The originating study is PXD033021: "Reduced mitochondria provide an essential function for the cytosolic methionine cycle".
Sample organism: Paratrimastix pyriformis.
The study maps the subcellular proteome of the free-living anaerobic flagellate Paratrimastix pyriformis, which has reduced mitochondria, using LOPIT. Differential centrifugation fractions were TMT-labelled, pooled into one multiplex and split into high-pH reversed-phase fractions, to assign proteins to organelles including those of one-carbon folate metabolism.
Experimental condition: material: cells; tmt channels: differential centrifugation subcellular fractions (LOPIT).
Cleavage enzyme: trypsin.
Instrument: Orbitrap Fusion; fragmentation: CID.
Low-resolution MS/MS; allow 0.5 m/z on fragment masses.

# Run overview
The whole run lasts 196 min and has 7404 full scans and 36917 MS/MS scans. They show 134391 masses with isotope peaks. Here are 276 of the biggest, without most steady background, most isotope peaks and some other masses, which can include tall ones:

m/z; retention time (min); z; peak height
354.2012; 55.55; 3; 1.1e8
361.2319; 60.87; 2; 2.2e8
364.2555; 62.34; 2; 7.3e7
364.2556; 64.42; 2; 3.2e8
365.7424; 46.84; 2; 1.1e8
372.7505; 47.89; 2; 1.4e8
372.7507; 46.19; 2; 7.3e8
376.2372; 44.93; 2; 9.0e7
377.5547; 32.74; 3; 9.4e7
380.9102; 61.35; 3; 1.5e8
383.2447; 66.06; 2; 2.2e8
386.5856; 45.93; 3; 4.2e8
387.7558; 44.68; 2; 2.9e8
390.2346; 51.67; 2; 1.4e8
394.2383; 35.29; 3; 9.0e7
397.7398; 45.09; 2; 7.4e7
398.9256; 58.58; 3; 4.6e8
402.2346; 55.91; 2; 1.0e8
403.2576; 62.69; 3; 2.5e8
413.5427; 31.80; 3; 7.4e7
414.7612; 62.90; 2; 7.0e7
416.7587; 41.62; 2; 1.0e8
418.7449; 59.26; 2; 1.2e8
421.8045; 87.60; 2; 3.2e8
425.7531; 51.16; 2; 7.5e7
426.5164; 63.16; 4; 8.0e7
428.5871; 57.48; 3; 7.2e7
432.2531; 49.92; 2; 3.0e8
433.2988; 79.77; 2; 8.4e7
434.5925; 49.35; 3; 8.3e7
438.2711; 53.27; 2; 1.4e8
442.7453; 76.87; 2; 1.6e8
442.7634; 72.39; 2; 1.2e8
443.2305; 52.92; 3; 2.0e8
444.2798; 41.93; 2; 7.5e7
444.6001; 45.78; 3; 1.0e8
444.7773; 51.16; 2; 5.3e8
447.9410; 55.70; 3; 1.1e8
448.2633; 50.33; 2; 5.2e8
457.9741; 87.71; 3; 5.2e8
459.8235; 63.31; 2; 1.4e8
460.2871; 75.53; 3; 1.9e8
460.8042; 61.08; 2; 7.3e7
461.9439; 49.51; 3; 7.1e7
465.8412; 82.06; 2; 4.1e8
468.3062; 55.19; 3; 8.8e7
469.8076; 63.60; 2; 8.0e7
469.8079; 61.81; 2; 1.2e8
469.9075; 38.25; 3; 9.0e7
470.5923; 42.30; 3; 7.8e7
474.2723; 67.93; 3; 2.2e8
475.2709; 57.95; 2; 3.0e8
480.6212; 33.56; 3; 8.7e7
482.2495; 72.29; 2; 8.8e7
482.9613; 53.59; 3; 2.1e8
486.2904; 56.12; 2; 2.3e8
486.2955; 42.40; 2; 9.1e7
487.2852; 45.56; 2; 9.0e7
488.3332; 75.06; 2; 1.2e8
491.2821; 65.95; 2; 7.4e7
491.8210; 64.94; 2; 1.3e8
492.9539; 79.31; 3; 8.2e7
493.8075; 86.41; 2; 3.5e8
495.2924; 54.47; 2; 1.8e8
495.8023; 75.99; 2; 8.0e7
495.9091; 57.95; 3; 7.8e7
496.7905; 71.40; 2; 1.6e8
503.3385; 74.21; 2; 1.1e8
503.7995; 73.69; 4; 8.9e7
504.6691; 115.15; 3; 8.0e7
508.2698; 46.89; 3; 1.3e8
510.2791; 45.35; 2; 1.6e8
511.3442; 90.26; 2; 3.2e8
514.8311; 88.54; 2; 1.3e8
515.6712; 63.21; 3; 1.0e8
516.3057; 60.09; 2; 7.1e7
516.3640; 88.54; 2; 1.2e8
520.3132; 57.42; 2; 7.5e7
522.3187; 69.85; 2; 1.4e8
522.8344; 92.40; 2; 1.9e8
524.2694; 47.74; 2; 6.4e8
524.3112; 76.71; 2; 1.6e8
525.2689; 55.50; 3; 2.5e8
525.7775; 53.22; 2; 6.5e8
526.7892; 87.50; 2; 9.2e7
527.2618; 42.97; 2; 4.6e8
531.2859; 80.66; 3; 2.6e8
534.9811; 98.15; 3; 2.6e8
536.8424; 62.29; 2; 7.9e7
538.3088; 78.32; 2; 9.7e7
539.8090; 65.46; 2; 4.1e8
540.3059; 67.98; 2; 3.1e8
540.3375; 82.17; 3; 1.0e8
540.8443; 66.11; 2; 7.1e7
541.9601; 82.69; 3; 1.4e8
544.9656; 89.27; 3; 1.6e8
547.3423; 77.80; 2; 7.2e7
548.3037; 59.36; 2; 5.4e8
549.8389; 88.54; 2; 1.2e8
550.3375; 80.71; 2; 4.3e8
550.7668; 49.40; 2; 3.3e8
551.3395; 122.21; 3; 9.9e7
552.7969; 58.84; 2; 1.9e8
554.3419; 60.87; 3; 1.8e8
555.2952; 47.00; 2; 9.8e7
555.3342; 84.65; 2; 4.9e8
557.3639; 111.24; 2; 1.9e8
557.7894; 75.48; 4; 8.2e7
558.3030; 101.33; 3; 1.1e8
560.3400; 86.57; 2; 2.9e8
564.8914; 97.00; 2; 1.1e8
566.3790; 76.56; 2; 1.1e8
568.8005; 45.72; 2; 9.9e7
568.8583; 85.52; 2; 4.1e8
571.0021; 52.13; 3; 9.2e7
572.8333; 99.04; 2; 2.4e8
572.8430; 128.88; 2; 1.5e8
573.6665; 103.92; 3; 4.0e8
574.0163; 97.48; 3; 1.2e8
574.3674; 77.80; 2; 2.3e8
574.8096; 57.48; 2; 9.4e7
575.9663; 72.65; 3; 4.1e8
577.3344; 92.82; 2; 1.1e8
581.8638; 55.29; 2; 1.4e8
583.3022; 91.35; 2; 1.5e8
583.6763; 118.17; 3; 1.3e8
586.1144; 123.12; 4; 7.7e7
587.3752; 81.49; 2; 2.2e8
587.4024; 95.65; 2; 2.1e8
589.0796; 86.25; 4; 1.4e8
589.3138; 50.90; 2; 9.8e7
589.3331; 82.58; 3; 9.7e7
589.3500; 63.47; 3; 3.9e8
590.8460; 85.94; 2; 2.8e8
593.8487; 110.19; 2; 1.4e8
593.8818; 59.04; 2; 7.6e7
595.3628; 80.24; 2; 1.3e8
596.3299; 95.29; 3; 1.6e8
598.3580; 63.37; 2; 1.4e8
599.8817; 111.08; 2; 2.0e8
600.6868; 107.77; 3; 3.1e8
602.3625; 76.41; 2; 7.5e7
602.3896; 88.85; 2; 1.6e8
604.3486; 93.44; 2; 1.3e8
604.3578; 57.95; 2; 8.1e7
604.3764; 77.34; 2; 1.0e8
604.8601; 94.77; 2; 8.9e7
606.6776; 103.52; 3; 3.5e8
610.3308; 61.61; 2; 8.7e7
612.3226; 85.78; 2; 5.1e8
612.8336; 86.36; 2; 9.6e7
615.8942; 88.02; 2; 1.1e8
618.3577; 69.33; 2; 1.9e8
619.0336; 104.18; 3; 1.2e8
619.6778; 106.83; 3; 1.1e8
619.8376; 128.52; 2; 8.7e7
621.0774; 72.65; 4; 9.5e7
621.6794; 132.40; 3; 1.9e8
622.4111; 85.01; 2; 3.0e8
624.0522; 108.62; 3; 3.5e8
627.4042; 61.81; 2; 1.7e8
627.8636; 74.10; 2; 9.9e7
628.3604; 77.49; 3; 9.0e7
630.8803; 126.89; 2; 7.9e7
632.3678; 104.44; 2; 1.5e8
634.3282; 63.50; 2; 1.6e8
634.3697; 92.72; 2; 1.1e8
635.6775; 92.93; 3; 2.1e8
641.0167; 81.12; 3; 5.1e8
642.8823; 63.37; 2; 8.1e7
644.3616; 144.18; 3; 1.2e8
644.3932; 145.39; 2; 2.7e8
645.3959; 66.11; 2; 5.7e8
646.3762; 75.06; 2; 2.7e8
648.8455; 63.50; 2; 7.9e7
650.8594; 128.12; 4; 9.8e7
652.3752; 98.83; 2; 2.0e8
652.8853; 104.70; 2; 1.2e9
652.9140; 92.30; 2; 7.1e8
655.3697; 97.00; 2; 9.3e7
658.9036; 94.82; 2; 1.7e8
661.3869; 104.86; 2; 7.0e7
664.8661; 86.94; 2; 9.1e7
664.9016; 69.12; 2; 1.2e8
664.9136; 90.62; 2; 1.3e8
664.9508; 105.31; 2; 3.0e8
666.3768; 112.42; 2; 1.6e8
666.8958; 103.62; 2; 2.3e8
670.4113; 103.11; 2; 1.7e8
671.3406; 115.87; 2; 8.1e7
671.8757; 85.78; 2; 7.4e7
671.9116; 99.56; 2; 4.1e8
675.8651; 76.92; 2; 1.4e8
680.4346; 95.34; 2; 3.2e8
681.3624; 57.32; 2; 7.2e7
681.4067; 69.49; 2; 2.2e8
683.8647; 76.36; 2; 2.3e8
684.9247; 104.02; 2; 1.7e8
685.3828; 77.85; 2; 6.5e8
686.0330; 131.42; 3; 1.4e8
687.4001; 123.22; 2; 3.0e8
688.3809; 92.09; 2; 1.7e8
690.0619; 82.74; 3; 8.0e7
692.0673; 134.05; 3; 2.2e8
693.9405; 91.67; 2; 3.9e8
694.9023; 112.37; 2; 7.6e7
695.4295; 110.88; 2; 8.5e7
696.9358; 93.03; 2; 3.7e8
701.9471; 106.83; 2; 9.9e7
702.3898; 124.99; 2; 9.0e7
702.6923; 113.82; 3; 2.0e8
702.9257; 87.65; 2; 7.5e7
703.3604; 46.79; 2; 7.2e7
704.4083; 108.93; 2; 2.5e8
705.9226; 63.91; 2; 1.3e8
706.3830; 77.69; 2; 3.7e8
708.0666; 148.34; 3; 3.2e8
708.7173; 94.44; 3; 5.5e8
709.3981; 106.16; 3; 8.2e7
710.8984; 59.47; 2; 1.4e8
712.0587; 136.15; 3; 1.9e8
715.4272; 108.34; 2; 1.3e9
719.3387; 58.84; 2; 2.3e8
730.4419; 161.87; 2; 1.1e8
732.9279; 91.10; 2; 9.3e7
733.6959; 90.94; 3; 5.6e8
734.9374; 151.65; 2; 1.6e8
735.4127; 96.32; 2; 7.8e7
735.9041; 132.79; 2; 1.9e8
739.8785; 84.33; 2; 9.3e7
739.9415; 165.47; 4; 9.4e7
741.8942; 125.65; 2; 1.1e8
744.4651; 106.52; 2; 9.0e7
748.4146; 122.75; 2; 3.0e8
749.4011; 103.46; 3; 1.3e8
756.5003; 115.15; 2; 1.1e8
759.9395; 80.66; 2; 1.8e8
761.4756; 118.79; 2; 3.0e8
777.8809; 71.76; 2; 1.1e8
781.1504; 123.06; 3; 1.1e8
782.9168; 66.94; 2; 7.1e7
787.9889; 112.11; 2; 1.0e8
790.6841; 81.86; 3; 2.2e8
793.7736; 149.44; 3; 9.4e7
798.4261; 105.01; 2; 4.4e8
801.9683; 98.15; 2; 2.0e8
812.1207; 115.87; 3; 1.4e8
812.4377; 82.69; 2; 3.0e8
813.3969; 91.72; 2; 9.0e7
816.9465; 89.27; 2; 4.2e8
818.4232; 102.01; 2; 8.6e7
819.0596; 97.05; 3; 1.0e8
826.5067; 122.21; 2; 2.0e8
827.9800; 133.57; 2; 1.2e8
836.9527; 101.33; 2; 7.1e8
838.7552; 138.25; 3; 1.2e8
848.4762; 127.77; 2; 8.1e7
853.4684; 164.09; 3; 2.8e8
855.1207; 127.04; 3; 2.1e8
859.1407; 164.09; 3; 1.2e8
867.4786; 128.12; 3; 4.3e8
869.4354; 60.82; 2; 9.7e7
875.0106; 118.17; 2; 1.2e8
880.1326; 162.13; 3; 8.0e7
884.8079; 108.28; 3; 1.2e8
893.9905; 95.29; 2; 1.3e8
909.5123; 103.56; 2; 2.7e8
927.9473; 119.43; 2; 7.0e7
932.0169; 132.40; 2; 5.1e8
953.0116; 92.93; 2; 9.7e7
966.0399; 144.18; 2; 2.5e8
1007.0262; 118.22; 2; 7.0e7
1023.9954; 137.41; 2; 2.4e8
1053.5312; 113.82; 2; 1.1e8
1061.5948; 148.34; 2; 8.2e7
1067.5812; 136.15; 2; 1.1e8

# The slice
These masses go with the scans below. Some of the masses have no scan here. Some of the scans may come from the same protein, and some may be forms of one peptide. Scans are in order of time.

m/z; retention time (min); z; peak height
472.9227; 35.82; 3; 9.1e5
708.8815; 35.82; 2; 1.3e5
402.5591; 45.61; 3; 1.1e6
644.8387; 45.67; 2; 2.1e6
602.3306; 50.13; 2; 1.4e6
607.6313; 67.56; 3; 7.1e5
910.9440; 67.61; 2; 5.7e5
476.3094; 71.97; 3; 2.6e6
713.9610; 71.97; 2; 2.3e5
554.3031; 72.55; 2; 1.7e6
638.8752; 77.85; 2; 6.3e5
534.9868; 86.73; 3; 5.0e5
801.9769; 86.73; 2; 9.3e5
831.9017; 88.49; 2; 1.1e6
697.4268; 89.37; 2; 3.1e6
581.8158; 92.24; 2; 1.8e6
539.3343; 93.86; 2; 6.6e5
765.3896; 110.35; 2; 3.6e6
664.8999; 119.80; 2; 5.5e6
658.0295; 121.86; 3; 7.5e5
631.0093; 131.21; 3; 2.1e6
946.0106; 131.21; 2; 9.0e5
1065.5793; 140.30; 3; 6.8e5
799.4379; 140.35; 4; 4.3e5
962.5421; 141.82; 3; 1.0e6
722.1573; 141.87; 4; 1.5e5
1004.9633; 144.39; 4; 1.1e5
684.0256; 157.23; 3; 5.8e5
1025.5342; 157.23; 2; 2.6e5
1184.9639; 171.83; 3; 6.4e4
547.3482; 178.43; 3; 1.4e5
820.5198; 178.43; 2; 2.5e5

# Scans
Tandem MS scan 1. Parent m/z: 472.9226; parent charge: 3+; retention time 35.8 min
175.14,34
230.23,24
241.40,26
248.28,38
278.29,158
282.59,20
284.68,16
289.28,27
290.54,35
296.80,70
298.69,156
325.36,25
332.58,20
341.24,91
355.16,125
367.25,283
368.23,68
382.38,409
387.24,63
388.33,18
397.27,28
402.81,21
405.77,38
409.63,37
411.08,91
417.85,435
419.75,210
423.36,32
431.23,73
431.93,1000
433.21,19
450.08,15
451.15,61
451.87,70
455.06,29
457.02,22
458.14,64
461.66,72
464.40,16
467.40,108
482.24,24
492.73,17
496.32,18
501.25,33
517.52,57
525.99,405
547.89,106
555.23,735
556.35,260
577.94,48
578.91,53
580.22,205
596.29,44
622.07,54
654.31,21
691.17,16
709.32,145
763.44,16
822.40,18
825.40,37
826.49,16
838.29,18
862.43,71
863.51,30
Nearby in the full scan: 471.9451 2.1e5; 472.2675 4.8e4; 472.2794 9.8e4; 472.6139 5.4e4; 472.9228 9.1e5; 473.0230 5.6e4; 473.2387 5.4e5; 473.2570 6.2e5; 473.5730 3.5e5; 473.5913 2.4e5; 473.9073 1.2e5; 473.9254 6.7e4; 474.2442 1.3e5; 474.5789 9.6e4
What each peak is:
175.14 y(1)
387.24 y(3)
458.14 y(4)
555.23 y(5)
278.29 y(5)^2
654.31 y(6)
825.40 y(8)
525.99 y(10)^2
367.25 b(1)
382.38 b(5)^2
862.43 b(6)
431.93 b(6)^2
368.23 b(1)+i
388.33 y(3)+i
556.35 y(5)+i
826.49 y(8)+i
863.51 b(6)+i
Ranking:
#1 (+229.16)-HPQGNVPAPDR (99%)
Source protein: EF-hand domain-containing protein (PAPYR_8418, A0ABQ8UE53)

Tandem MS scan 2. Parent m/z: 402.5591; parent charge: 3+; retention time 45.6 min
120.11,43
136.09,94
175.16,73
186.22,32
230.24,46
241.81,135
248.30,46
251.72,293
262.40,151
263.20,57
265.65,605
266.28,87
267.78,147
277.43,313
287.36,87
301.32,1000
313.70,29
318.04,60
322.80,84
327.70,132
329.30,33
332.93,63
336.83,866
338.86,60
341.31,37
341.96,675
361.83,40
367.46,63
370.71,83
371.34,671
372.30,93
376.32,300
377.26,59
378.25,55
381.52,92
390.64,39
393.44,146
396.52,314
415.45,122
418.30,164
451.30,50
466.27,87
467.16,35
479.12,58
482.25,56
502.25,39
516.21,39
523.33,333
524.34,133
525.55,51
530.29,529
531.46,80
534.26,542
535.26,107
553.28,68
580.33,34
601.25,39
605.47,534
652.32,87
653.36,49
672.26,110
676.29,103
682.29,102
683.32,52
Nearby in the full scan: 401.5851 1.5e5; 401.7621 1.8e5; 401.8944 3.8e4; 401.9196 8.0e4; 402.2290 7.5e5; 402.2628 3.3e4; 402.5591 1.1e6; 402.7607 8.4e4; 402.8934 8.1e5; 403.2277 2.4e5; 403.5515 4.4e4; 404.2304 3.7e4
What each peak is:
175.16 y(1)
371.34 y(3)
534.26 y(4)
267.78 y(4)^2
605.47 y(5)
676.29 y(6)
338.86 y(6)^2
530.29 b(2)
265.65 b(2)^2
601.25 b(3)
301.32 b(3)^2
672.26 b(4)
336.83 b(4)^2
418.30 b(5)^2
327.70 b(4)-H2O^2
502.25 a(2)
396.52 precursor-H2O^3
136.09 imm Y
372.30 y(3)+i
531.46 b(2)+i
535.26 y(4)+i
Ranking:
#1 (+229.16)-YHAAYPVR (99%)
Source protein: Uncharacterized protein (PAPYR_3381, A0ABQ8UQP6)

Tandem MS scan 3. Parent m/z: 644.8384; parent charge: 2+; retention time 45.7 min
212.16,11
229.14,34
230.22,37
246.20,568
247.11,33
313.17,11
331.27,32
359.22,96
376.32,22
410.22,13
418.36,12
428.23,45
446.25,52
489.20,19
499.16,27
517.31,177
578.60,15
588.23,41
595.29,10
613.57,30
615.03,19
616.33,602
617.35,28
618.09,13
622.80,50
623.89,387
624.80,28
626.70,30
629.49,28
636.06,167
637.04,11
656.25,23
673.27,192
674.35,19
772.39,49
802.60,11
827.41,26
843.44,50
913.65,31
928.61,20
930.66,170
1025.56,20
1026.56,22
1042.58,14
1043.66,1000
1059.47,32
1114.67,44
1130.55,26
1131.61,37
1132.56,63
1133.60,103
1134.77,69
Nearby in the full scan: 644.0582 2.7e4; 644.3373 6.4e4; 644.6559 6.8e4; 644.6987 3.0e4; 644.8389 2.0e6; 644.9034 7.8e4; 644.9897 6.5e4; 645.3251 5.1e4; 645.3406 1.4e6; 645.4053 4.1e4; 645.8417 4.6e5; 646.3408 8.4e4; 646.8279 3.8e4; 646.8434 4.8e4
What each peak is:
246.20 y(2)
673.27 y(6)
772.39 y(7)
843.44 y(8)
930.66 y(9)
359.22 b(1)
446.25 b(2)
517.31 b(3)
616.33 b(4)
827.41 b(6)
1043.66 b(8)
1114.67 b(9)
229.14 y(2)-NH3
656.25 y(6)-NH3
428.23 b(2)-H2O
499.16 b(3)-H2O
1025.56 b(8)-H2O
1026.56 b(8)-NH3
331.27 a(1)
636.06 precursor-H2O^2
617.35 b(4)+i
674.35 y(6)+i
Ranking:
#1 (+229.16)-ESAVPNTDAR (99%)
Source protein: Uncharacterized protein (PAPYR_3381, A0ABQ8UQP6)

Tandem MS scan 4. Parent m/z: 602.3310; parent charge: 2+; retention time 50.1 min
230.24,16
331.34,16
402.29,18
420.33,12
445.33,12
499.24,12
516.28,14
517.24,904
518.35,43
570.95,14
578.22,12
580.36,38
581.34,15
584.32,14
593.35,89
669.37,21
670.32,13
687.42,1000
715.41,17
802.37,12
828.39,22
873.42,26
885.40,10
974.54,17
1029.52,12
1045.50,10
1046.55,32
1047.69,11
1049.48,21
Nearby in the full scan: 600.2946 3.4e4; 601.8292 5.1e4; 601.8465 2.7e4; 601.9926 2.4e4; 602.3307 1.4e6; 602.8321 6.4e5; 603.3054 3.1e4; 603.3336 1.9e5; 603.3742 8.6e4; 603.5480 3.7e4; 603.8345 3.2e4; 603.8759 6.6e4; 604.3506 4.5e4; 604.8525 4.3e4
What each peak is:
687.42 y(7)
873.42 y(9)
517.24 b(3)
715.41 b(5)
828.39 b(6)
1029.52 b(9)
669.37 y(7)-H2O
593.35 precursor-H2O^2
518.35 b(3)+i
Ranking:
#1 (+229.16)-TADPTLGGSR (99%)
Source protein: EF-hand domain-containing protein (PAPYR_8418, A0ABQ8UE53)

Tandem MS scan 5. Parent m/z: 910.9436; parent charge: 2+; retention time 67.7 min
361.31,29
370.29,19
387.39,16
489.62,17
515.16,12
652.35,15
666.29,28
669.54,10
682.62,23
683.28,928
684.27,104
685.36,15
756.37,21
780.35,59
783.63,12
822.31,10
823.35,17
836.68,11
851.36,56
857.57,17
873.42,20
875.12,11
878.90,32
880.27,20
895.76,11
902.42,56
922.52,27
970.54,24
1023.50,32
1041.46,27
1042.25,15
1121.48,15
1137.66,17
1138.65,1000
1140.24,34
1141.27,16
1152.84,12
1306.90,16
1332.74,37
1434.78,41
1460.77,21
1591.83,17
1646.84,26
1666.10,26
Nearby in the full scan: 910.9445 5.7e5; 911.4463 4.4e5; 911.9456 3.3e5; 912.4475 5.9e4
What each peak is:
683.28 y(6)
970.54 y(9)
1041.46 y(10)
1332.74 y(12)
1460.77 y(13)
361.31 b(1)
652.35 b(3)
851.36 b(5)
922.52 b(6)
1138.65 b(8)
1434.78 b(11)
1646.84 b(13)
684.27 y(6)+i
Ranking:
#1 (+229.16)-MQYQAATDPAQPDR (99%)
Source protein: phenylalanine--tRNA ligase (PAPYR_881, A0ABQ8UT16)

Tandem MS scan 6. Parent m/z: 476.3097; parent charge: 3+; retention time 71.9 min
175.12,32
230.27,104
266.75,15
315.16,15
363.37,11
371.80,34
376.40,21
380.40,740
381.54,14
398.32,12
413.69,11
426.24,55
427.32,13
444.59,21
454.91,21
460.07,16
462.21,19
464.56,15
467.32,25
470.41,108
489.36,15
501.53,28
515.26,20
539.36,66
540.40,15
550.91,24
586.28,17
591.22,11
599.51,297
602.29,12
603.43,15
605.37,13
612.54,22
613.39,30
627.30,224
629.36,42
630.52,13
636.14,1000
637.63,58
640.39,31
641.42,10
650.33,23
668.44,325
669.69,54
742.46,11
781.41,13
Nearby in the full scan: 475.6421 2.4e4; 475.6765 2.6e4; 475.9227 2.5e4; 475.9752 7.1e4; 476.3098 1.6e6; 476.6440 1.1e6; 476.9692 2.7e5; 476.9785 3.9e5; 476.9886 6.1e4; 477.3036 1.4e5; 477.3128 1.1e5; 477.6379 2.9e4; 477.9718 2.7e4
What each peak is:
175.12 y(1)
380.40 y(4)^2
501.53 y(6)^2
550.91 y(7)^2
426.24 b(2)
539.36 b(3)
668.44 b(4)
627.30 b(7)^2
515.26 y(2)-NH3
629.36 y(3)-NH3
650.33 b(4)-H2O
470.41 precursor-H2O^3
427.32 b(2)+i
540.40 b(3)+i
630.52 y(3)-NH3+i
Ranking:
#1 (+229.16)-PVIEINK(+229.16)R (99%)
Source protein: phenylalanine--tRNA ligase (PAPYR_881, A0ABQ8UT16)

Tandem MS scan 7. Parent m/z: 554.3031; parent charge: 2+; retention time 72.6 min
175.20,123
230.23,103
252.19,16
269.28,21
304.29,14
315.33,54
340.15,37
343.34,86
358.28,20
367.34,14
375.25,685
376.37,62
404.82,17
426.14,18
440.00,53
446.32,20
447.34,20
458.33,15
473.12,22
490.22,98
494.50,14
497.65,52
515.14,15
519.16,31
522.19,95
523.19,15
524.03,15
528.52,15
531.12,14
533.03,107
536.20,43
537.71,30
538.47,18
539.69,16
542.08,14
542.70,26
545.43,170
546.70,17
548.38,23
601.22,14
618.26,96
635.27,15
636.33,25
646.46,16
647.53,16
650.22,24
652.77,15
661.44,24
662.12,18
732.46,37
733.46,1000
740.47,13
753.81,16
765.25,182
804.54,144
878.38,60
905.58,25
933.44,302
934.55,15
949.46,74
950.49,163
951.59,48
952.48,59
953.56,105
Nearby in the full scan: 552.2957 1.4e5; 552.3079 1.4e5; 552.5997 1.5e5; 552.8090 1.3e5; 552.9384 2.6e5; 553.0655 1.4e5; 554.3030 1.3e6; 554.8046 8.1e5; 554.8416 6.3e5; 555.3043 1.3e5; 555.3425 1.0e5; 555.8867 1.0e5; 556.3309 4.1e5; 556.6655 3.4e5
What each peak is:
175.20 y(1)
375.25 y(3)
765.25 y(6)
343.34 b(1)
733.46 b(4)
804.54 b(5)
933.44 b(6)
473.12 y(4)-NH3
315.33 a(1)
905.58 a(6)
490.22 y(4) or b(2)
618.26 y(5) or b(3)
545.43 precursor-H2O^2
376.37 y(3)+i
934.55 b(6)+i
Ranking:
#1 (+229.16)-LFQDAER (99%)
Source protein: EF-hand domain-containing protein (PAPYR_8418, A0ABQ8UE53)

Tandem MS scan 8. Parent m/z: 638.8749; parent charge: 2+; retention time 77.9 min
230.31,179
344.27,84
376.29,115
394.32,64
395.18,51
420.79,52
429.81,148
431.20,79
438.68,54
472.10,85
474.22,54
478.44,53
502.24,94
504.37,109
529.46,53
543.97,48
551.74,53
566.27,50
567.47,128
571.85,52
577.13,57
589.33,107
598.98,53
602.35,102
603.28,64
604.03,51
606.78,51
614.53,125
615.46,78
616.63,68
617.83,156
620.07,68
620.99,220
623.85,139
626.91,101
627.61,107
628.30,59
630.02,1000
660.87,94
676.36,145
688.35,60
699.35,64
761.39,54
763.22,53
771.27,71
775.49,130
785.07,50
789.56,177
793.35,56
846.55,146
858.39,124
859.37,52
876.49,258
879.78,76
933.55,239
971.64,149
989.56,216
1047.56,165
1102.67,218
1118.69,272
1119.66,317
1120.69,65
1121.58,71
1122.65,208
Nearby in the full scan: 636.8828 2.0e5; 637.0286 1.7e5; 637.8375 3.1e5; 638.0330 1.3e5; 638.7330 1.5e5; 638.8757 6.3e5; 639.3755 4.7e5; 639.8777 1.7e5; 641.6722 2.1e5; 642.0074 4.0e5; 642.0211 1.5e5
What each peak is:
775.49 y(7)
846.55 y(8)
933.55 y(9)
344.27 b(1)
431.20 b(2)
502.24 b(3)
589.33 b(4)
676.36 b(5)
789.56 b(6)
876.49 b(7)
989.56 b(8)
1102.67 b(9)
858.39 b(7)-H2O
971.64 b(8)-H2O
474.22 a(3)
630.02 precursor-H2O^2
Ranking:
#1 (+229.16)-NSASSLSLIR (99%)
Source protein: Transmembrane protein (PAPYR_6318, A0ABQ8UFK2)

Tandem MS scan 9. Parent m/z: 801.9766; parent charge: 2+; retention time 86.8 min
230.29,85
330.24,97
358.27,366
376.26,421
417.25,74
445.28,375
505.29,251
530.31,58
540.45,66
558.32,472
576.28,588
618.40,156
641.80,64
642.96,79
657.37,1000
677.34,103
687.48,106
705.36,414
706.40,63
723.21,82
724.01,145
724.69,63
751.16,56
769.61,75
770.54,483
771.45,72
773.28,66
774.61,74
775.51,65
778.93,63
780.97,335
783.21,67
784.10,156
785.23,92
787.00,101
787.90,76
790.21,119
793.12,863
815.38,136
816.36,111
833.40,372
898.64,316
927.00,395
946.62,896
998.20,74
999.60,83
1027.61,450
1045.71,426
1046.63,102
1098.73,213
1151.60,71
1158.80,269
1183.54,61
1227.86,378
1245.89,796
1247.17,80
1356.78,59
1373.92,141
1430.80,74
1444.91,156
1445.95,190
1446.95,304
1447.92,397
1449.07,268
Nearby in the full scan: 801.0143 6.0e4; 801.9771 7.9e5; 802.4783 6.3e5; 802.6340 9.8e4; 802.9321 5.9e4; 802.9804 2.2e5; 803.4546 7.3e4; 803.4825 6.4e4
What each peak is:
376.26 y(1)
505.29 y(2)
576.28 y(3)
705.36 y(4)
833.40 y(5)
946.62 y(6)
1045.71 y(7)
1158.80 y(8)
1245.89 y(9)
358.27 b(1)
445.28 b(2)
558.32 b(3)
657.37 b(4)
770.54 b(5)
898.64 b(6)
1027.61 b(7)
1098.73 b(8)
1227.86 b(9)
687.48 y(4)-H2O
815.38 y(5)-H2O
540.45 b(3)-H2O
330.24 a(1)
530.31 a(3)
999.60 a(7)
793.12 precursor-H2O^2
706.40 y(4)+i
771.45 b(5)+i
1046.63 y(7)+i
Ranking:
#1 (+229.16)-QSLVLQEAEK(+229.16) (99%)
Source protein: Parp8 protein (PAPYR_2539, A0ABQ8UPK0)

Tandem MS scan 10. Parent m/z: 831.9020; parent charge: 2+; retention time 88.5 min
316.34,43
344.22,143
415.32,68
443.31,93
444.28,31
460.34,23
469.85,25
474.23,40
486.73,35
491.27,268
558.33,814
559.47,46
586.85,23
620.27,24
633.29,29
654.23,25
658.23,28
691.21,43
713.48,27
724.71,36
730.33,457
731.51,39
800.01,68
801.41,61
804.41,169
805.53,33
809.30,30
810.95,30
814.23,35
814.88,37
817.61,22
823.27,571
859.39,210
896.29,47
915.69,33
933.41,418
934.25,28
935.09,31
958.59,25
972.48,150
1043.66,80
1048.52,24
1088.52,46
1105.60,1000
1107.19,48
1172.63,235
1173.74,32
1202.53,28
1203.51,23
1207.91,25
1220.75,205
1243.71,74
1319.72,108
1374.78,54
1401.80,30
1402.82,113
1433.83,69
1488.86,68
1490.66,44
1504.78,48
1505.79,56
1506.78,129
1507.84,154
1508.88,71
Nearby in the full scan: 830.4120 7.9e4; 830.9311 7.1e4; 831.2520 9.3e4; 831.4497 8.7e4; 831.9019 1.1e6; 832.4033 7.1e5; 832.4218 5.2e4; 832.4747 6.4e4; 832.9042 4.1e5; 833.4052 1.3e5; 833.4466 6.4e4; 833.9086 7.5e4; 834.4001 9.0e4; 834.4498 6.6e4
What each peak is:
491.27 y(4)
620.27 y(5)
804.41 y(7)
933.41 y(8)
1048.52 y(9)
1105.60 y(10)
1319.72 y(12)
344.22 b(1)
443.31 b(2)
558.33 b(3)
730.33 b(5)
859.39 b(6)
972.48 b(7)
1043.66 b(8)
1172.63 b(9)
1243.71 b(10)
1374.78 b(11)
474.23 y(4)-NH3
1088.52 y(10)-NH3
1202.53 y(11)-H2O
713.48 b(5)-NH3
316.34 a(1)
415.32 a(2)
823.27 precursor-H2O^2
444.28 b(2)+i
559.47 b(3)+i
731.51 b(5)+i
805.53 y(7)+i
934.25 y(8)+i
1173.74 b(9)+i
Ranking:
#1 (+229.16)-NVDGDEIAEAMNR (99%)
Source protein: Parp8 protein (PAPYR_2539, A0ABQ8UPK0)

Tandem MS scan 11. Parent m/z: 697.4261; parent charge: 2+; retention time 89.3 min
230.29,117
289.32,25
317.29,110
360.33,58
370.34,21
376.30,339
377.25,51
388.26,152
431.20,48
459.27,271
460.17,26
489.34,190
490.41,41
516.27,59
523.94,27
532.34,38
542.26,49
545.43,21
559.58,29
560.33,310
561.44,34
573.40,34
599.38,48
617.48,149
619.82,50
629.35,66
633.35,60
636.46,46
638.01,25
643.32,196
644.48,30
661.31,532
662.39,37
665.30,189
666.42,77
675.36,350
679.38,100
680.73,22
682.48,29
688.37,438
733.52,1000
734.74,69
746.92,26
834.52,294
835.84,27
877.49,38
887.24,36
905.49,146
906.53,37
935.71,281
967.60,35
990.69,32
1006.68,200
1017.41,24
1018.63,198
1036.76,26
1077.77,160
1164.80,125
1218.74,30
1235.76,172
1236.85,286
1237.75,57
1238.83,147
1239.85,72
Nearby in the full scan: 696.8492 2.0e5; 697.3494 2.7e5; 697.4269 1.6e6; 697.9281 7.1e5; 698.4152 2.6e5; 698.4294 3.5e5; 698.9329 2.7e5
What each peak is:
376.30 y(1)
489.34 y(2)
560.33 y(3)
834.52 b(5)
905.49 b(6)
1018.63 b(7)
877.49 a(6)
377.25 y(1)+i
490.41 y(2)+i
561.44 y(3)+i
906.53 b(6)+i
Ranking:
#1 (+229.16)-ETVFQALK(+229.16) (95%)
Source protein: Uncharacterized protein (PAPYR_3381, A0ABQ8UQP6)

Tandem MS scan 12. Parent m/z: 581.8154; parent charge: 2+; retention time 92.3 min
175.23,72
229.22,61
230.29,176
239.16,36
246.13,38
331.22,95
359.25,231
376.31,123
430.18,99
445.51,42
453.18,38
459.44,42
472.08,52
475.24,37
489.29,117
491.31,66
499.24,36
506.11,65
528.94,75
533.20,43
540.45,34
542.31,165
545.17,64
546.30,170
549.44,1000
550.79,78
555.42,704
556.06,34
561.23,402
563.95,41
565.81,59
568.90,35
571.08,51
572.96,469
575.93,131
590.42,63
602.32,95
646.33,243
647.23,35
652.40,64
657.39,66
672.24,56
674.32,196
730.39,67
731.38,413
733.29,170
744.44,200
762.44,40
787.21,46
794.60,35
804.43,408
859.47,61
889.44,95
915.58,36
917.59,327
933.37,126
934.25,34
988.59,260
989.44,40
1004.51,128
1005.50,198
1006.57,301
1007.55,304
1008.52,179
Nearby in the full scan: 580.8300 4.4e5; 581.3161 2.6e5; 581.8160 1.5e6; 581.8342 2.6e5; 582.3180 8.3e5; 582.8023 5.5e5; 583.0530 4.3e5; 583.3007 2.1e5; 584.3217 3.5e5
What each peak is:
175.23 y(1)
246.13 y(2)
489.29 y(4)
602.32 y(5)
733.29 y(6)
804.43 y(7)
359.25 b(1)
430.18 b(2)
561.23 b(3)
674.32 b(4)
731.38 b(5)
917.59 b(6)
988.59 b(7)
229.22 y(2)-NH3
331.22 a(1)
533.20 a(3)
646.33 a(4)
889.44 a(6)
572.96 precursor-H2O^2
989.44 b(7)+i
Ranking:
#1 (+229.16)-EAMLGWAR (99%)
Source protein: Uncharacterized protein (PAPYR_3381, A0ABQ8UQP6)

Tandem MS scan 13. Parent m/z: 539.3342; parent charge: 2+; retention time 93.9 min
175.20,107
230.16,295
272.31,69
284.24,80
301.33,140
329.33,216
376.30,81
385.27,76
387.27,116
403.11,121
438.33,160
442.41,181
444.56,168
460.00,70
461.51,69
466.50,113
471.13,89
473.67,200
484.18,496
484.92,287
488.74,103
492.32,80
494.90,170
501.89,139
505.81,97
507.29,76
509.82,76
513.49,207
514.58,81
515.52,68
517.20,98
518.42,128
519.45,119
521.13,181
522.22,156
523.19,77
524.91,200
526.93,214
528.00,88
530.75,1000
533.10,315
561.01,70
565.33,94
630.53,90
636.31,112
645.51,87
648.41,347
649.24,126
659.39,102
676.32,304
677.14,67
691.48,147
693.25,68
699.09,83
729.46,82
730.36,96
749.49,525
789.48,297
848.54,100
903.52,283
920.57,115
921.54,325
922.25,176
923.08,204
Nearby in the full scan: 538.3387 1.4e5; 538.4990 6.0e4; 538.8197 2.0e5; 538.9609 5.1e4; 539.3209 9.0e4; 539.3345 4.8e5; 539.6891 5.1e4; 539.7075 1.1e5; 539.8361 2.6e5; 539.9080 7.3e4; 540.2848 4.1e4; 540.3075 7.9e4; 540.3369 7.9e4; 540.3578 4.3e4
What each peak is:
175.20 y(1)
565.33 y(4)
636.31 y(5)
749.49 y(6)
329.33 b(1)
442.41 b(2)
513.49 b(3)
676.32 b(4)
789.48 b(5)
903.52 b(6)
272.31 y(2)-NH3
385.27 y(3)-NH3
301.33 a(1)
530.75 precursor-H2O^2
514.58 b(3)+i
677.14 b(4)+i
Ranking:
#1 (+229.16)-VLAYLNR (90%)
Source protein: Parp8 protein (PAPYR_2539, A0ABQ8UPK0)

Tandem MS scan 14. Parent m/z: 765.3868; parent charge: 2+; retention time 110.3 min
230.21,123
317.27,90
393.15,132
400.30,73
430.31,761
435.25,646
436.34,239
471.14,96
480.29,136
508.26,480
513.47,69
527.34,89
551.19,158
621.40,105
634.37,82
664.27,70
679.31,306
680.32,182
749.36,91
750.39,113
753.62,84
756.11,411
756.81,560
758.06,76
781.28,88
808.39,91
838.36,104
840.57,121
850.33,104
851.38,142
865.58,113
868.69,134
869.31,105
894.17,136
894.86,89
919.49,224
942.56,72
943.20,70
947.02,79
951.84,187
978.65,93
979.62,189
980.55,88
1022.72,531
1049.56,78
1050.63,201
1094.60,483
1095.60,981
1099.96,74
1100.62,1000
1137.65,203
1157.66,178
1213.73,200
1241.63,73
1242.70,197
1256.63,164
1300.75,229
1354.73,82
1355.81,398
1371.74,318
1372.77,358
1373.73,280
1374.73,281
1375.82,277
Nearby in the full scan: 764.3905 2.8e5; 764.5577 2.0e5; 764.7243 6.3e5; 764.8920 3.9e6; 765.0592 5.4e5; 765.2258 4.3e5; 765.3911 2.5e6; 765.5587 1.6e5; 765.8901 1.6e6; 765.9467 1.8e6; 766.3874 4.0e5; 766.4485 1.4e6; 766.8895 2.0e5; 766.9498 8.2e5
What each peak is:
430.31 y(4)
749.36 y(7)
1022.72 y(9)
1137.65 y(10)
393.15 b(1)
508.26 b(2)
621.40 b(3)
781.28 b(4)
838.36 b(5)
1100.62 b(7)
1157.66 b(8)
1256.63 b(9)
1355.81 b(10)
527.34 y(5)-H2O
480.29 a(2)
753.62 a(4)
756.81 precursor-H2O^2
Ranking:
#1 (+229.16)-YDLC(+57.02)GFDGVVR (99%)
Source protein: phenylalanine--tRNA ligase (PAPYR_881, A0ABQ8UT16)

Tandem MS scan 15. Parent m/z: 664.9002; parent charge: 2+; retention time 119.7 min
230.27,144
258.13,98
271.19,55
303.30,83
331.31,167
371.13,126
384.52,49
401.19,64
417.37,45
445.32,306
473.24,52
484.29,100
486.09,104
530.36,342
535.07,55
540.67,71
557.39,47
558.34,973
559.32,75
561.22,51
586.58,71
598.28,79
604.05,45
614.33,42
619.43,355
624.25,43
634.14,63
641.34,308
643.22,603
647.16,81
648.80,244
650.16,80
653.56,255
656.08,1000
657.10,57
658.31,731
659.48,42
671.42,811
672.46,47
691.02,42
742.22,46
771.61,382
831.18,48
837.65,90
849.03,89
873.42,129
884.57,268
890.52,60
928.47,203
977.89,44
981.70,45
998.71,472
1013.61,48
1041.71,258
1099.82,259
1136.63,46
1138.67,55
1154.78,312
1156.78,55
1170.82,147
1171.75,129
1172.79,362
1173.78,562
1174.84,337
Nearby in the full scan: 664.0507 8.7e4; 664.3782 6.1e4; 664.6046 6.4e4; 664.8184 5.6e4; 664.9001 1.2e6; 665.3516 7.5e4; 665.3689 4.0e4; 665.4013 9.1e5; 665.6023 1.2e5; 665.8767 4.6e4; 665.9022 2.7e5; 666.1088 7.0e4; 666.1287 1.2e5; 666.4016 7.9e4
What each peak is:
401.19 y(3)
658.31 y(5)
771.61 y(6)
884.57 y(7)
998.71 y(8)
331.31 b(1)
445.32 b(2)
558.34 b(3)
671.42 b(4)
928.47 b(6)
1041.71 b(7)
1154.78 b(8)
271.19 y(2)-NH3
981.70 y(8)-NH3
653.56 b(4)-H2O
1136.63 b(8)-H2O
303.30 a(1)
417.37 a(2)
530.36 a(3)
1013.61 a(7)
656.08 precursor-H2O^2
559.32 b(3)+i
659.48 y(5)+i
672.46 b(4)+i
Ranking:
#1 (+229.16)-TNLLPC(+57.02)LLR (99%)
Source protein: phenylalanine--tRNA ligase (PAPYR_881, A0ABQ8UT16)

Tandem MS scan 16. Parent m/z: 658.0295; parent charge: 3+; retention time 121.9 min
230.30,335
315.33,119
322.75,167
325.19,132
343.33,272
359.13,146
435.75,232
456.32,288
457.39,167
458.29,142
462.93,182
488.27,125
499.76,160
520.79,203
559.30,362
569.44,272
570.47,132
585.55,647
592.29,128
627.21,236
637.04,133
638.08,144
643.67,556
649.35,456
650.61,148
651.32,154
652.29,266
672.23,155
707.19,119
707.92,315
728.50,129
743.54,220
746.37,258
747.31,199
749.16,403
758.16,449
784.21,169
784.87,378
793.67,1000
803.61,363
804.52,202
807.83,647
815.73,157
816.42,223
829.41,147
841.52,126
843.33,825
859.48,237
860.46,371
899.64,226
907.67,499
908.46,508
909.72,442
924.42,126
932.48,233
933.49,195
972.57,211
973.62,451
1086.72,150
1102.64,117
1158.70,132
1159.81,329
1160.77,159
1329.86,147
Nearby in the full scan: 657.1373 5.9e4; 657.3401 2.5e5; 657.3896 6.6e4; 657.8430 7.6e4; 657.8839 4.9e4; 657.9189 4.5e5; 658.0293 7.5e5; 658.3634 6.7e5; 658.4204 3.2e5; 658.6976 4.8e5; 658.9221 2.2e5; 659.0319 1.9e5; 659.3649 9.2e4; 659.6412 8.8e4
What each peak is:
559.30 y(5)
672.23 y(6)
803.61 y(7)
932.48 y(8)
1102.64 y(10)
807.83 y(14)^2
359.13 b(1)
488.27 b(2)
322.75 b(3)^2
435.75 b(5)^2
520.79 b(7)^2
585.55 b(8)^2
651.32 b(9)^2
758.16 b(11)^2
793.67 b(12)^2
843.33 b(13)^2
899.64 b(14)^2
924.42 b(6)-NH3
652.29 precursor-H2O^3
804.52 y(7)+i
Ranking:
#1 (+229.16)-EERPEAVEMLTAVLR (99%)
Source protein: Transmembrane protein (PAPYR_6318, A0ABQ8UFK2)

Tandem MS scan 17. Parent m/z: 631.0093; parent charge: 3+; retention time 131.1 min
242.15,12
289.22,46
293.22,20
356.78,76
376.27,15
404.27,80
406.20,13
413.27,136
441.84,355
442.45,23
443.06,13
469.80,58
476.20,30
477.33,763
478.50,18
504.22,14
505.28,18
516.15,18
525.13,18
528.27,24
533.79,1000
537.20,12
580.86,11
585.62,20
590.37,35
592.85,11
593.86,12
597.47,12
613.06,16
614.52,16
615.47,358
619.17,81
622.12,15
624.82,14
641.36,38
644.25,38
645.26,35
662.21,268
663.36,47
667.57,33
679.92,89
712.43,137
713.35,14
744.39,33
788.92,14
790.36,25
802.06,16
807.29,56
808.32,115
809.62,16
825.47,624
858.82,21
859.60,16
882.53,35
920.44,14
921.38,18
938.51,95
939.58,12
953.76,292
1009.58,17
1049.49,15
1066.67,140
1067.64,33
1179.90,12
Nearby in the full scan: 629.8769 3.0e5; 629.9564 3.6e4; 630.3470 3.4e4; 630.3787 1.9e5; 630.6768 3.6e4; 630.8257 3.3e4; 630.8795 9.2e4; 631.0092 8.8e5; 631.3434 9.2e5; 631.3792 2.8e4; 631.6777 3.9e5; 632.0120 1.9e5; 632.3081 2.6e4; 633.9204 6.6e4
What each peak is:
289.22 y(2)
404.27 y(3)
662.21 y(5)
938.51 y(7)
469.80 y(7)^2
590.37 y(10)^2
528.27 b(3)
641.36 b(4)
712.43 b(5)
882.53 b(7)
441.84 b(7)^2
953.76 b(8)
477.33 b(8)^2
1066.67 b(9)
615.47 b(10)^2
679.92 b(11)^2
744.39 b(12)^2
644.25 y(5)-H2O
807.29 y(6)-H2O
808.32 y(6)-NH3
413.27 y(6)^2 or b(6)^2
533.79 y(9)^2 or b(9)^2
825.47 y(6) or b(6)
663.36 y(5)+i
713.35 b(5)+i
939.58 y(7)+i
1067.64 b(9)+i
Ranking:
#1 (+229.16)-LGQLALGALYEEDNR (99%)
Source protein: Uncharacterized protein (PAPYR_3381, A0ABQ8UQP6)

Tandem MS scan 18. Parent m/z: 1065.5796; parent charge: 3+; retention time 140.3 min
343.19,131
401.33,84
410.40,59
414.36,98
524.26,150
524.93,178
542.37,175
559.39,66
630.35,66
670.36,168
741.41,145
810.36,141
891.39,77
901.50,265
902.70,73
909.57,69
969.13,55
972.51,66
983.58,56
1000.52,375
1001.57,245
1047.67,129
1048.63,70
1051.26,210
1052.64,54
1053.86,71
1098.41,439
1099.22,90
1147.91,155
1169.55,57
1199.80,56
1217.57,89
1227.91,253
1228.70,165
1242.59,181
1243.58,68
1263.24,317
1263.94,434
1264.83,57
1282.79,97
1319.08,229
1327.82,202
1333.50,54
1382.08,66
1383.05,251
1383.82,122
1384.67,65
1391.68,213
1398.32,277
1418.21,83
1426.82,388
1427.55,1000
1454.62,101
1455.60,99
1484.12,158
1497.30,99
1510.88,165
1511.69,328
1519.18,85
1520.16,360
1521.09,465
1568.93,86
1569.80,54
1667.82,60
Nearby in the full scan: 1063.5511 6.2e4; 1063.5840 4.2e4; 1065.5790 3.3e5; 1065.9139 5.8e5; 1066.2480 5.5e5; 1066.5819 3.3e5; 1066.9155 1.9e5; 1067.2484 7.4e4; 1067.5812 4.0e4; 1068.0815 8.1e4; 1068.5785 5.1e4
What each peak is:
401.33 y(3)
891.39 y(7)
1047.67 y(8)
630.35 y(10)^2
1098.41 y(20)^2
1147.91 y(21)^2
1227.91 y(22)^2
1263.24 y(23)^2
1426.82 y(26)^2
343.19 b(1)
414.36 b(2)
542.37 b(3)
670.36 b(4)
741.41 b(5)
901.50 b(6)
1000.52 b(7)
1217.57 b(21)^2
1282.79 b(22)^2
1333.50 b(23)^2
1454.62 b(25)^2
1242.59 y(10)-NH3
1667.82 y(15)-NH3
983.58 b(7)-NH3
972.51 a(7)
524.26 y(8)^2 or b(3)-H2O
1391.68 y(25)^2 or b(11)-H2O
1418.21 y(26)-NH3^2 or y(26)-H2O^2
1510.88 b(12) or b(26)^2
902.70 b(6)+i
1001.57 b(7)+i
1048.63 y(8)+i
1243.58 y(10)-NH3+i
Ranking:
#1 (+229.16)-IAQQAC(+57.02)VPALQTVGGVLPDREMTELLR (99%)
Source protein: phenylalanine--tRNA ligase (PAPYR_881, A0ABQ8UT16)

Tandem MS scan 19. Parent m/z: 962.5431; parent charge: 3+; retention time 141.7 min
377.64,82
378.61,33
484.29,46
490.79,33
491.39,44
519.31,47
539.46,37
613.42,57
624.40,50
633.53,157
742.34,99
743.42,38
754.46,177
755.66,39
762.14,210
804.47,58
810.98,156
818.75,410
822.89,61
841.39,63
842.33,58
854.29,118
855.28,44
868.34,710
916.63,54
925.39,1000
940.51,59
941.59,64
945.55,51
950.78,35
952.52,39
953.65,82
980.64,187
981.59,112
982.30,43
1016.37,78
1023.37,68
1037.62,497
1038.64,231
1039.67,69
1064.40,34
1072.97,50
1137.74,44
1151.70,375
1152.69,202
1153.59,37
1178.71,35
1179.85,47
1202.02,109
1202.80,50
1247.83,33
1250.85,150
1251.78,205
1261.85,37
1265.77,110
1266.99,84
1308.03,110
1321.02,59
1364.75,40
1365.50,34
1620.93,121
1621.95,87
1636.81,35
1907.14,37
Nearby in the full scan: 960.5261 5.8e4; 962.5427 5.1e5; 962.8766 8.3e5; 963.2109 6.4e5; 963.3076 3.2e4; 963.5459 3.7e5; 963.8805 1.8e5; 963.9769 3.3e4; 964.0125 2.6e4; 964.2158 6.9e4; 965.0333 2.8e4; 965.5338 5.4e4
What each peak is:
484.29 y(4)
613.42 y(5)
742.34 y(6)
841.39 y(7)
940.51 y(8)
1037.62 y(9)
519.31 y(9)^2
1151.70 y(10)
1620.93 y(14)
810.98 y(14)^2
854.29 y(15)^2
953.65 y(17)^2
754.46 b(5)
377.64 b(5)^2
980.64 b(7)
490.79 b(7)^2
539.46 b(8)^2
1178.71 b(9)
1265.77 b(10)
633.53 b(10)^2
762.14 b(12)^2
818.75 b(13)^2
868.34 b(14)^2
925.39 b(15)^2
1023.37 b(17)^2
1308.03 b(22)^2
1247.83 b(10)-H2O
1202.02 b(20)^2 or y(22)^2
1250.85 y(23)^2 or y(11)
743.42 y(6)+i
981.59 b(7)+i
1038.64 y(9)+i
1621.95 y(14)+i
Ranking:
#1 (+229.16)-RPVGDLLPTSPC(+57.02)LVNPVVEEVLPR (99%)
Source protein: ubiquitinyl hydrolase 1 (PAPYR_10742, A0ABQ8UB21)

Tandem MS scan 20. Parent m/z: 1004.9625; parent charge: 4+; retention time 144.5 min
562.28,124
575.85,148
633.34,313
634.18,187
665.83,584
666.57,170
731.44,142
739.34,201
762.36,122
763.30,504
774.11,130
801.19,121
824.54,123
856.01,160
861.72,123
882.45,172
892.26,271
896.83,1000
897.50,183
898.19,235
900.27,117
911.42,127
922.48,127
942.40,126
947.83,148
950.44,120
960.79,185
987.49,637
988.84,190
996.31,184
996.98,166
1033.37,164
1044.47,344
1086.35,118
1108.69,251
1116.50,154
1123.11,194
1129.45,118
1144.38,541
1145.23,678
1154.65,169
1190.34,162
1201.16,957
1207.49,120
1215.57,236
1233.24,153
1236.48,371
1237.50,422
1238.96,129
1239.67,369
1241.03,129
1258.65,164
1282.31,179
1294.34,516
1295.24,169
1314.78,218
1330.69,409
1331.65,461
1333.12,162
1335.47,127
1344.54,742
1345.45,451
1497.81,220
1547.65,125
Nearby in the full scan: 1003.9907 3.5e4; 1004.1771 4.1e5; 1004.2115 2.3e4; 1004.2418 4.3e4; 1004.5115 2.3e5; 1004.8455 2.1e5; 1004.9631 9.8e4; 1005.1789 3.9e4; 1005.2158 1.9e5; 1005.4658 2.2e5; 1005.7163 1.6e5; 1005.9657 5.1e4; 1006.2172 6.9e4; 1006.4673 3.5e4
What each peak is:
562.28 y(5)
633.34 y(6)
762.36 y(7)
1330.69 y(12)
665.83 y(12)^2
774.11 y(14)^2
731.44 b(4)
1207.49 b(9)
987.49 b(16)^2
1044.47 b(17)^2
1108.69 b(18)^2
1144.38 b(19)^2
1236.48 b(21)^2
1344.54 b(23)^2
1215.57 y(11)-H2O
950.44 a(6)
Ranking:
#1 (+229.16)-VC(+57.02)LESC(+57.02)GGDVC(+57.02)EAHGLLEALADTPDDQLEAQMGAR (90%)
Source protein: Parp8 protein (PAPYR_2539, A0ABQ8UPK0)

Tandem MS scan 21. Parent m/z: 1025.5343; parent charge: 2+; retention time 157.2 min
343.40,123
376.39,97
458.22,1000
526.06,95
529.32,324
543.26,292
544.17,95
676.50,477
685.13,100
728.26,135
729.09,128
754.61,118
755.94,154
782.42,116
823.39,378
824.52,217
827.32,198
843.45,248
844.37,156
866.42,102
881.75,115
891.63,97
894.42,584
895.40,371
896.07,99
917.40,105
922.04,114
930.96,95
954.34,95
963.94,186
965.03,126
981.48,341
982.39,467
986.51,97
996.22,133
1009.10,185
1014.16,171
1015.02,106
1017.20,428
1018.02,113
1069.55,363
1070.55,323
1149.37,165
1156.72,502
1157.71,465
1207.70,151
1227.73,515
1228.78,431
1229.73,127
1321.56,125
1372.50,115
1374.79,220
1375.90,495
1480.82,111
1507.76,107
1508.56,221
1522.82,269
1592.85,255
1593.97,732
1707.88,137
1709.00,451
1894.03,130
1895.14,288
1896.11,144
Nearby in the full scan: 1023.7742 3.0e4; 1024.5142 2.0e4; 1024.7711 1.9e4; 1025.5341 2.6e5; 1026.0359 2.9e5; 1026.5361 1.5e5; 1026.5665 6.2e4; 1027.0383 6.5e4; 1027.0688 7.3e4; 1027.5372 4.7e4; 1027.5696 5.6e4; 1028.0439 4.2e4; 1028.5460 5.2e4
What each peak is:
543.26 y(5)
843.45 y(7)
1069.55 y(9)
1156.72 y(10)
1227.73 y(11)
1374.79 y(12)
1592.85 y(14)
1707.88 y(15)
343.40 b(1)
458.22 b(2)
529.32 b(3)
676.50 b(4)
823.39 b(5)
894.42 b(6)
981.48 b(7)
1207.70 b(9)
1321.56 b(10)
1507.76 b(11)
866.42 a(6)
544.17 y(5)+i
824.52 b(5)+i
844.37 y(7)+i
895.40 b(6)+i
1157.71 y(10)+i
1228.78 y(11)+i
Ranking:
#1 (+229.16)-IDAFFASPENWPLTGR (99%)
Source protein: Parp8 protein (PAPYR_2539, A0ABQ8UPK0)

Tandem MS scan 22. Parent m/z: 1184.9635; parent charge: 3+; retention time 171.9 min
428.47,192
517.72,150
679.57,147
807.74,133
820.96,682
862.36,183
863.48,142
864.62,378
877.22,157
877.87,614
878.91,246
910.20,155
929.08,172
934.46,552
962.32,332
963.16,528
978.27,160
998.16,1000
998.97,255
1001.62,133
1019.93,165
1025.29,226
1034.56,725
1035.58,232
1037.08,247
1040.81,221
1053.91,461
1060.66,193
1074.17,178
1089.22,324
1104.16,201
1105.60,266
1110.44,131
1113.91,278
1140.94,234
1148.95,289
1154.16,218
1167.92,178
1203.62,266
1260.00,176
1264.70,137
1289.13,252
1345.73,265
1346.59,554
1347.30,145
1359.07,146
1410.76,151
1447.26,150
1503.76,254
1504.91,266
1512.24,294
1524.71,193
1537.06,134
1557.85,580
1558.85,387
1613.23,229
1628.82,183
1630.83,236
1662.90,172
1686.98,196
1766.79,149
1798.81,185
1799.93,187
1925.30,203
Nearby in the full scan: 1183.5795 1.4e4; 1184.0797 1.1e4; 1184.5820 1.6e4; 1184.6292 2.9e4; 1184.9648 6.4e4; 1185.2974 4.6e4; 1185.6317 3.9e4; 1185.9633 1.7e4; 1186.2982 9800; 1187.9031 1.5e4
What each peak is:
862.36 y(8)
1203.62 y(11)
1345.73 y(13)
1557.85 y(15)
1628.82 y(16)
1798.81 y(18)
1025.29 y(20)^2
1260.00 y(24)^2
864.62 b(5)
1034.56 b(7)
1503.76 b(11)
820.96 b(12)^2
877.87 b(13)^2
934.46 b(14)^2
962.32 b(15)^2
998.16 b(16)^2
1104.16 b(18)^2
1035.58 b(7)+i
1504.91 b(11)+i
1558.85 y(15)+i
1799.93 y(18)+i
Ranking:
#1 (+229.16)-VYSVWVAPC(+57.02)VLHLLGAPDAALLDAGC(+57.02)TAVQR at M+1 (90%)
Source protein: Uncharacterized protein (PAPYR_3381, A0ABQ8UQP6)

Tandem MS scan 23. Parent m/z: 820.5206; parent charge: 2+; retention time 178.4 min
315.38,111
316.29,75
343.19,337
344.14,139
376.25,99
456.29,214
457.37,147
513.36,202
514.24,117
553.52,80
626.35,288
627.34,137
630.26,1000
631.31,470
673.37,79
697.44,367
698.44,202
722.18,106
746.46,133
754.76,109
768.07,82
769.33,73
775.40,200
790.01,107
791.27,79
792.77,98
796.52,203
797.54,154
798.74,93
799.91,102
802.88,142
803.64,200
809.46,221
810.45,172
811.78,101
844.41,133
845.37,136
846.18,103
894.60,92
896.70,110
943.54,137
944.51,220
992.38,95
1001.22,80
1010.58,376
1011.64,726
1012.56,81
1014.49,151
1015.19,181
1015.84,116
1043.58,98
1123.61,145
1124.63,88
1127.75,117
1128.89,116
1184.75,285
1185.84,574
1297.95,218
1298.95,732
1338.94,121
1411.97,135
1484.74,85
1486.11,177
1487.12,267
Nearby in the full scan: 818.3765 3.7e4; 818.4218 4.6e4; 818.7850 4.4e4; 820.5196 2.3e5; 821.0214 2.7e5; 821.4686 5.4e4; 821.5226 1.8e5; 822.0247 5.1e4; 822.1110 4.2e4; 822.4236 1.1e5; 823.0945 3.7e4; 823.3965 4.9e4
What each peak is:
630.26 y(6)
844.41 y(8)
943.54 y(9)
1014.49 y(10)
1127.75 y(11)
1184.75 y(12)
343.19 b(1)
456.29 b(2)
513.36 b(3)
626.35 b(4)
697.44 b(5)
796.52 b(6)
1010.58 b(8)
1123.61 b(9)
627.34 b(4)+i
631.31 y(6)+i
698.44 b(5)+i
1124.63 b(9)+i
Ranking:
#1 (+229.16)-ILGLAVVDLLTGAR (99%)
Source protein: Trafficking protein particle complex subunit 13 (PAPYR_2896, A0ABQ8UNB9)

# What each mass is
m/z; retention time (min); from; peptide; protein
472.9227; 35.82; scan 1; (+229.16)-HPQGNVPAPDR; EF-hand domain-containing protein (A0ABQ8UE53)
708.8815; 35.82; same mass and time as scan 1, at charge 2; (+229.16)-HPQGNVPAPDR; EF-hand domain-containing protein (A0ABQ8UE53)
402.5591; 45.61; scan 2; (+229.16)-YHAAYPVR; Uncharacterized protein (A0ABQ8UQP6)
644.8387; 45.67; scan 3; (+229.16)-ESAVPNTDAR; Uncharacterized protein (A0ABQ8UQP6)
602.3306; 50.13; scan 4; (+229.16)-TADPTLGGSR; EF-hand domain-containing protein (A0ABQ8UE53)
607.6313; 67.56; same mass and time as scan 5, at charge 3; (+229.16)-MQYQAATDPAQPDR; phenylalanine--tRNA ligase (A0ABQ8UT16)
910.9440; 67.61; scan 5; (+229.16)-MQYQAATDPAQPDR; phenylalanine--tRNA ligase (A0ABQ8UT16)
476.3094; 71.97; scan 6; (+229.16)-PVIEINK(+229.16)R; phenylalanine--tRNA ligase (A0ABQ8UT16)
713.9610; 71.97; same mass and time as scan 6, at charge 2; (+229.16)-PVIEINK(+229.16)R; phenylalanine--tRNA ligase (A0ABQ8UT16)
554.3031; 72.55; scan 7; (+229.16)-LFQDAER; EF-hand domain-containing protein (A0ABQ8UE53)
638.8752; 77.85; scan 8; (+229.16)-NSASSLSLIR; Transmembrane protein (A0ABQ8UFK2)
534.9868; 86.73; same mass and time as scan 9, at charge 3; (+229.16)-QSLVLQEAEK(+229.16); Parp8 protein (A0ABQ8UPK0)
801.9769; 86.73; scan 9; (+229.16)-QSLVLQEAEK(+229.16); Parp8 protein (A0ABQ8UPK0)
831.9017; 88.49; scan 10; (+229.16)-NVDGDEIAEAMNR; Parp8 protein (A0ABQ8UPK0)
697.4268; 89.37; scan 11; (+229.16)-ETVFQALK(+229.16); Uncharacterized protein (A0ABQ8UQP6)
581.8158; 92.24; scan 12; (+229.16)-EAMLGWAR; Uncharacterized protein (A0ABQ8UQP6)
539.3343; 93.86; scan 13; (+229.16)-VLAYLNR; Parp8 protein (A0ABQ8UPK0)
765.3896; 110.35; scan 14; (+229.16)-YDLC(+57.02)GFDGVVR; phenylalanine--tRNA ligase (A0ABQ8UT16)
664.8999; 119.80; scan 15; (+229.16)-TNLLPC(+57.02)LLR; phenylalanine--tRNA ligase (A0ABQ8UT16)
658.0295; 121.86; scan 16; (+229.16)-EERPEAVEMLTAVLR; Transmembrane protein (A0ABQ8UFK2)
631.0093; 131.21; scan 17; (+229.16)-LGQLALGALYEEDNR; Uncharacterized protein (A0ABQ8UQP6)
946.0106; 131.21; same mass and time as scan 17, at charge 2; (+229.16)-LGQLALGALYEEDNR; Uncharacterized protein (A0ABQ8UQP6)
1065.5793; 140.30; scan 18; (+229.16)-IAQQAC(+57.02)VPALQTVGGVLPDREMTELLR; phenylalanine--tRNA ligase (A0ABQ8UT16)
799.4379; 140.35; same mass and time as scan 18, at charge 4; (+229.16)-IAQQAC(+57.02)VPALQTVGGVLPDREMTELLR; phenylalanine--tRNA ligase (A0ABQ8UT16)
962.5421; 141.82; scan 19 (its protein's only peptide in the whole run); (+229.16)-RPVGDLLPTSPC(+57.02)LVNPVVEEVLPR; ubiquitinyl hydrolase 1 (A0ABQ8UB21) (rests on one peptide)
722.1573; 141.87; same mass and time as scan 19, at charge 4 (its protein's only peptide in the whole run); (+229.16)-RPVGDLLPTSPC(+57.02)LVNPVVEEVLPR; ubiquitinyl hydrolase 1 (A0ABQ8UB21) (rests on one peptide)
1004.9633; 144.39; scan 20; (+229.16)-VC(+57.02)LESC(+57.02)GGDVC(+57.02)EAHGLLEALADTPDDQLEAQMGAR; Parp8 protein (A0ABQ8UPK0)
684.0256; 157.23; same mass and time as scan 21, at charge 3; (+229.16)-IDAFFASPENWPLTGR; Parp8 protein (A0ABQ8UPK0)
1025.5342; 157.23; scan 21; (+229.16)-IDAFFASPENWPLTGR; Parp8 protein (A0ABQ8UPK0)
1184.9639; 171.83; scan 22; (+229.16)-VYSVWVAPC(+57.02)VLHLLGAPDAALLDAGC(+57.02)TAVQR at M+1; Uncharacterized protein (A0ABQ8UQP6)
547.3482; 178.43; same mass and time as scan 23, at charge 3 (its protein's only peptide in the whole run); (+229.16)-ILGLAVVDLLTGAR; Trafficking protein particle complex subunit 13 (A0ABQ8UNB9) (rests on one peptide)
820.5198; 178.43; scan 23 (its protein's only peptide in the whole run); (+229.16)-ILGLAVVDLLTGAR; Trafficking protein particle complex subunit 13 (A0ABQ8UNB9) (rests on one peptide)

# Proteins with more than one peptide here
- Scans 1, 4 and 7: 3 peptides of EF-hand domain-containing protein (PAPYR_8418, A0ABQ8UE53). These scans cover residues 372-381, 594-600 and 627-637 of its 984 residues.
- Scans 2, 3, 11, 12, 17 and 22: 6 peptides of Uncharacterized protein (PAPYR_3381, A0ABQ8UQP6). These scans cover residues 457-487, 512-519, 555-572, 789-803 and 1155-1162 of its 1272 residues.
- Scans 5, 6, 14, 15 and 18: 5 peptides of phenylalanine--tRNA ligase (PAPYR_881, A0ABQ8UT16). These scans cover residues 2-9, 56-66, 335-348, 379-405 and 455-463 of its 610 residues.
- Scans 8 and 16: 2 peptides of Transmembrane protein (PAPYR_6318, A0ABQ8UFK2). These scans cover residues 656-665 and 1858-1872 of its 1897 residues.
- Scans 9, 10, 13, 20 and 21: 5 peptides of Parp8 protein (PAPYR_2539, A0ABQ8UPK0). These scans cover residues 143-152, 283-298, 364-398, 445-451 and 779-791 of its 795 residues.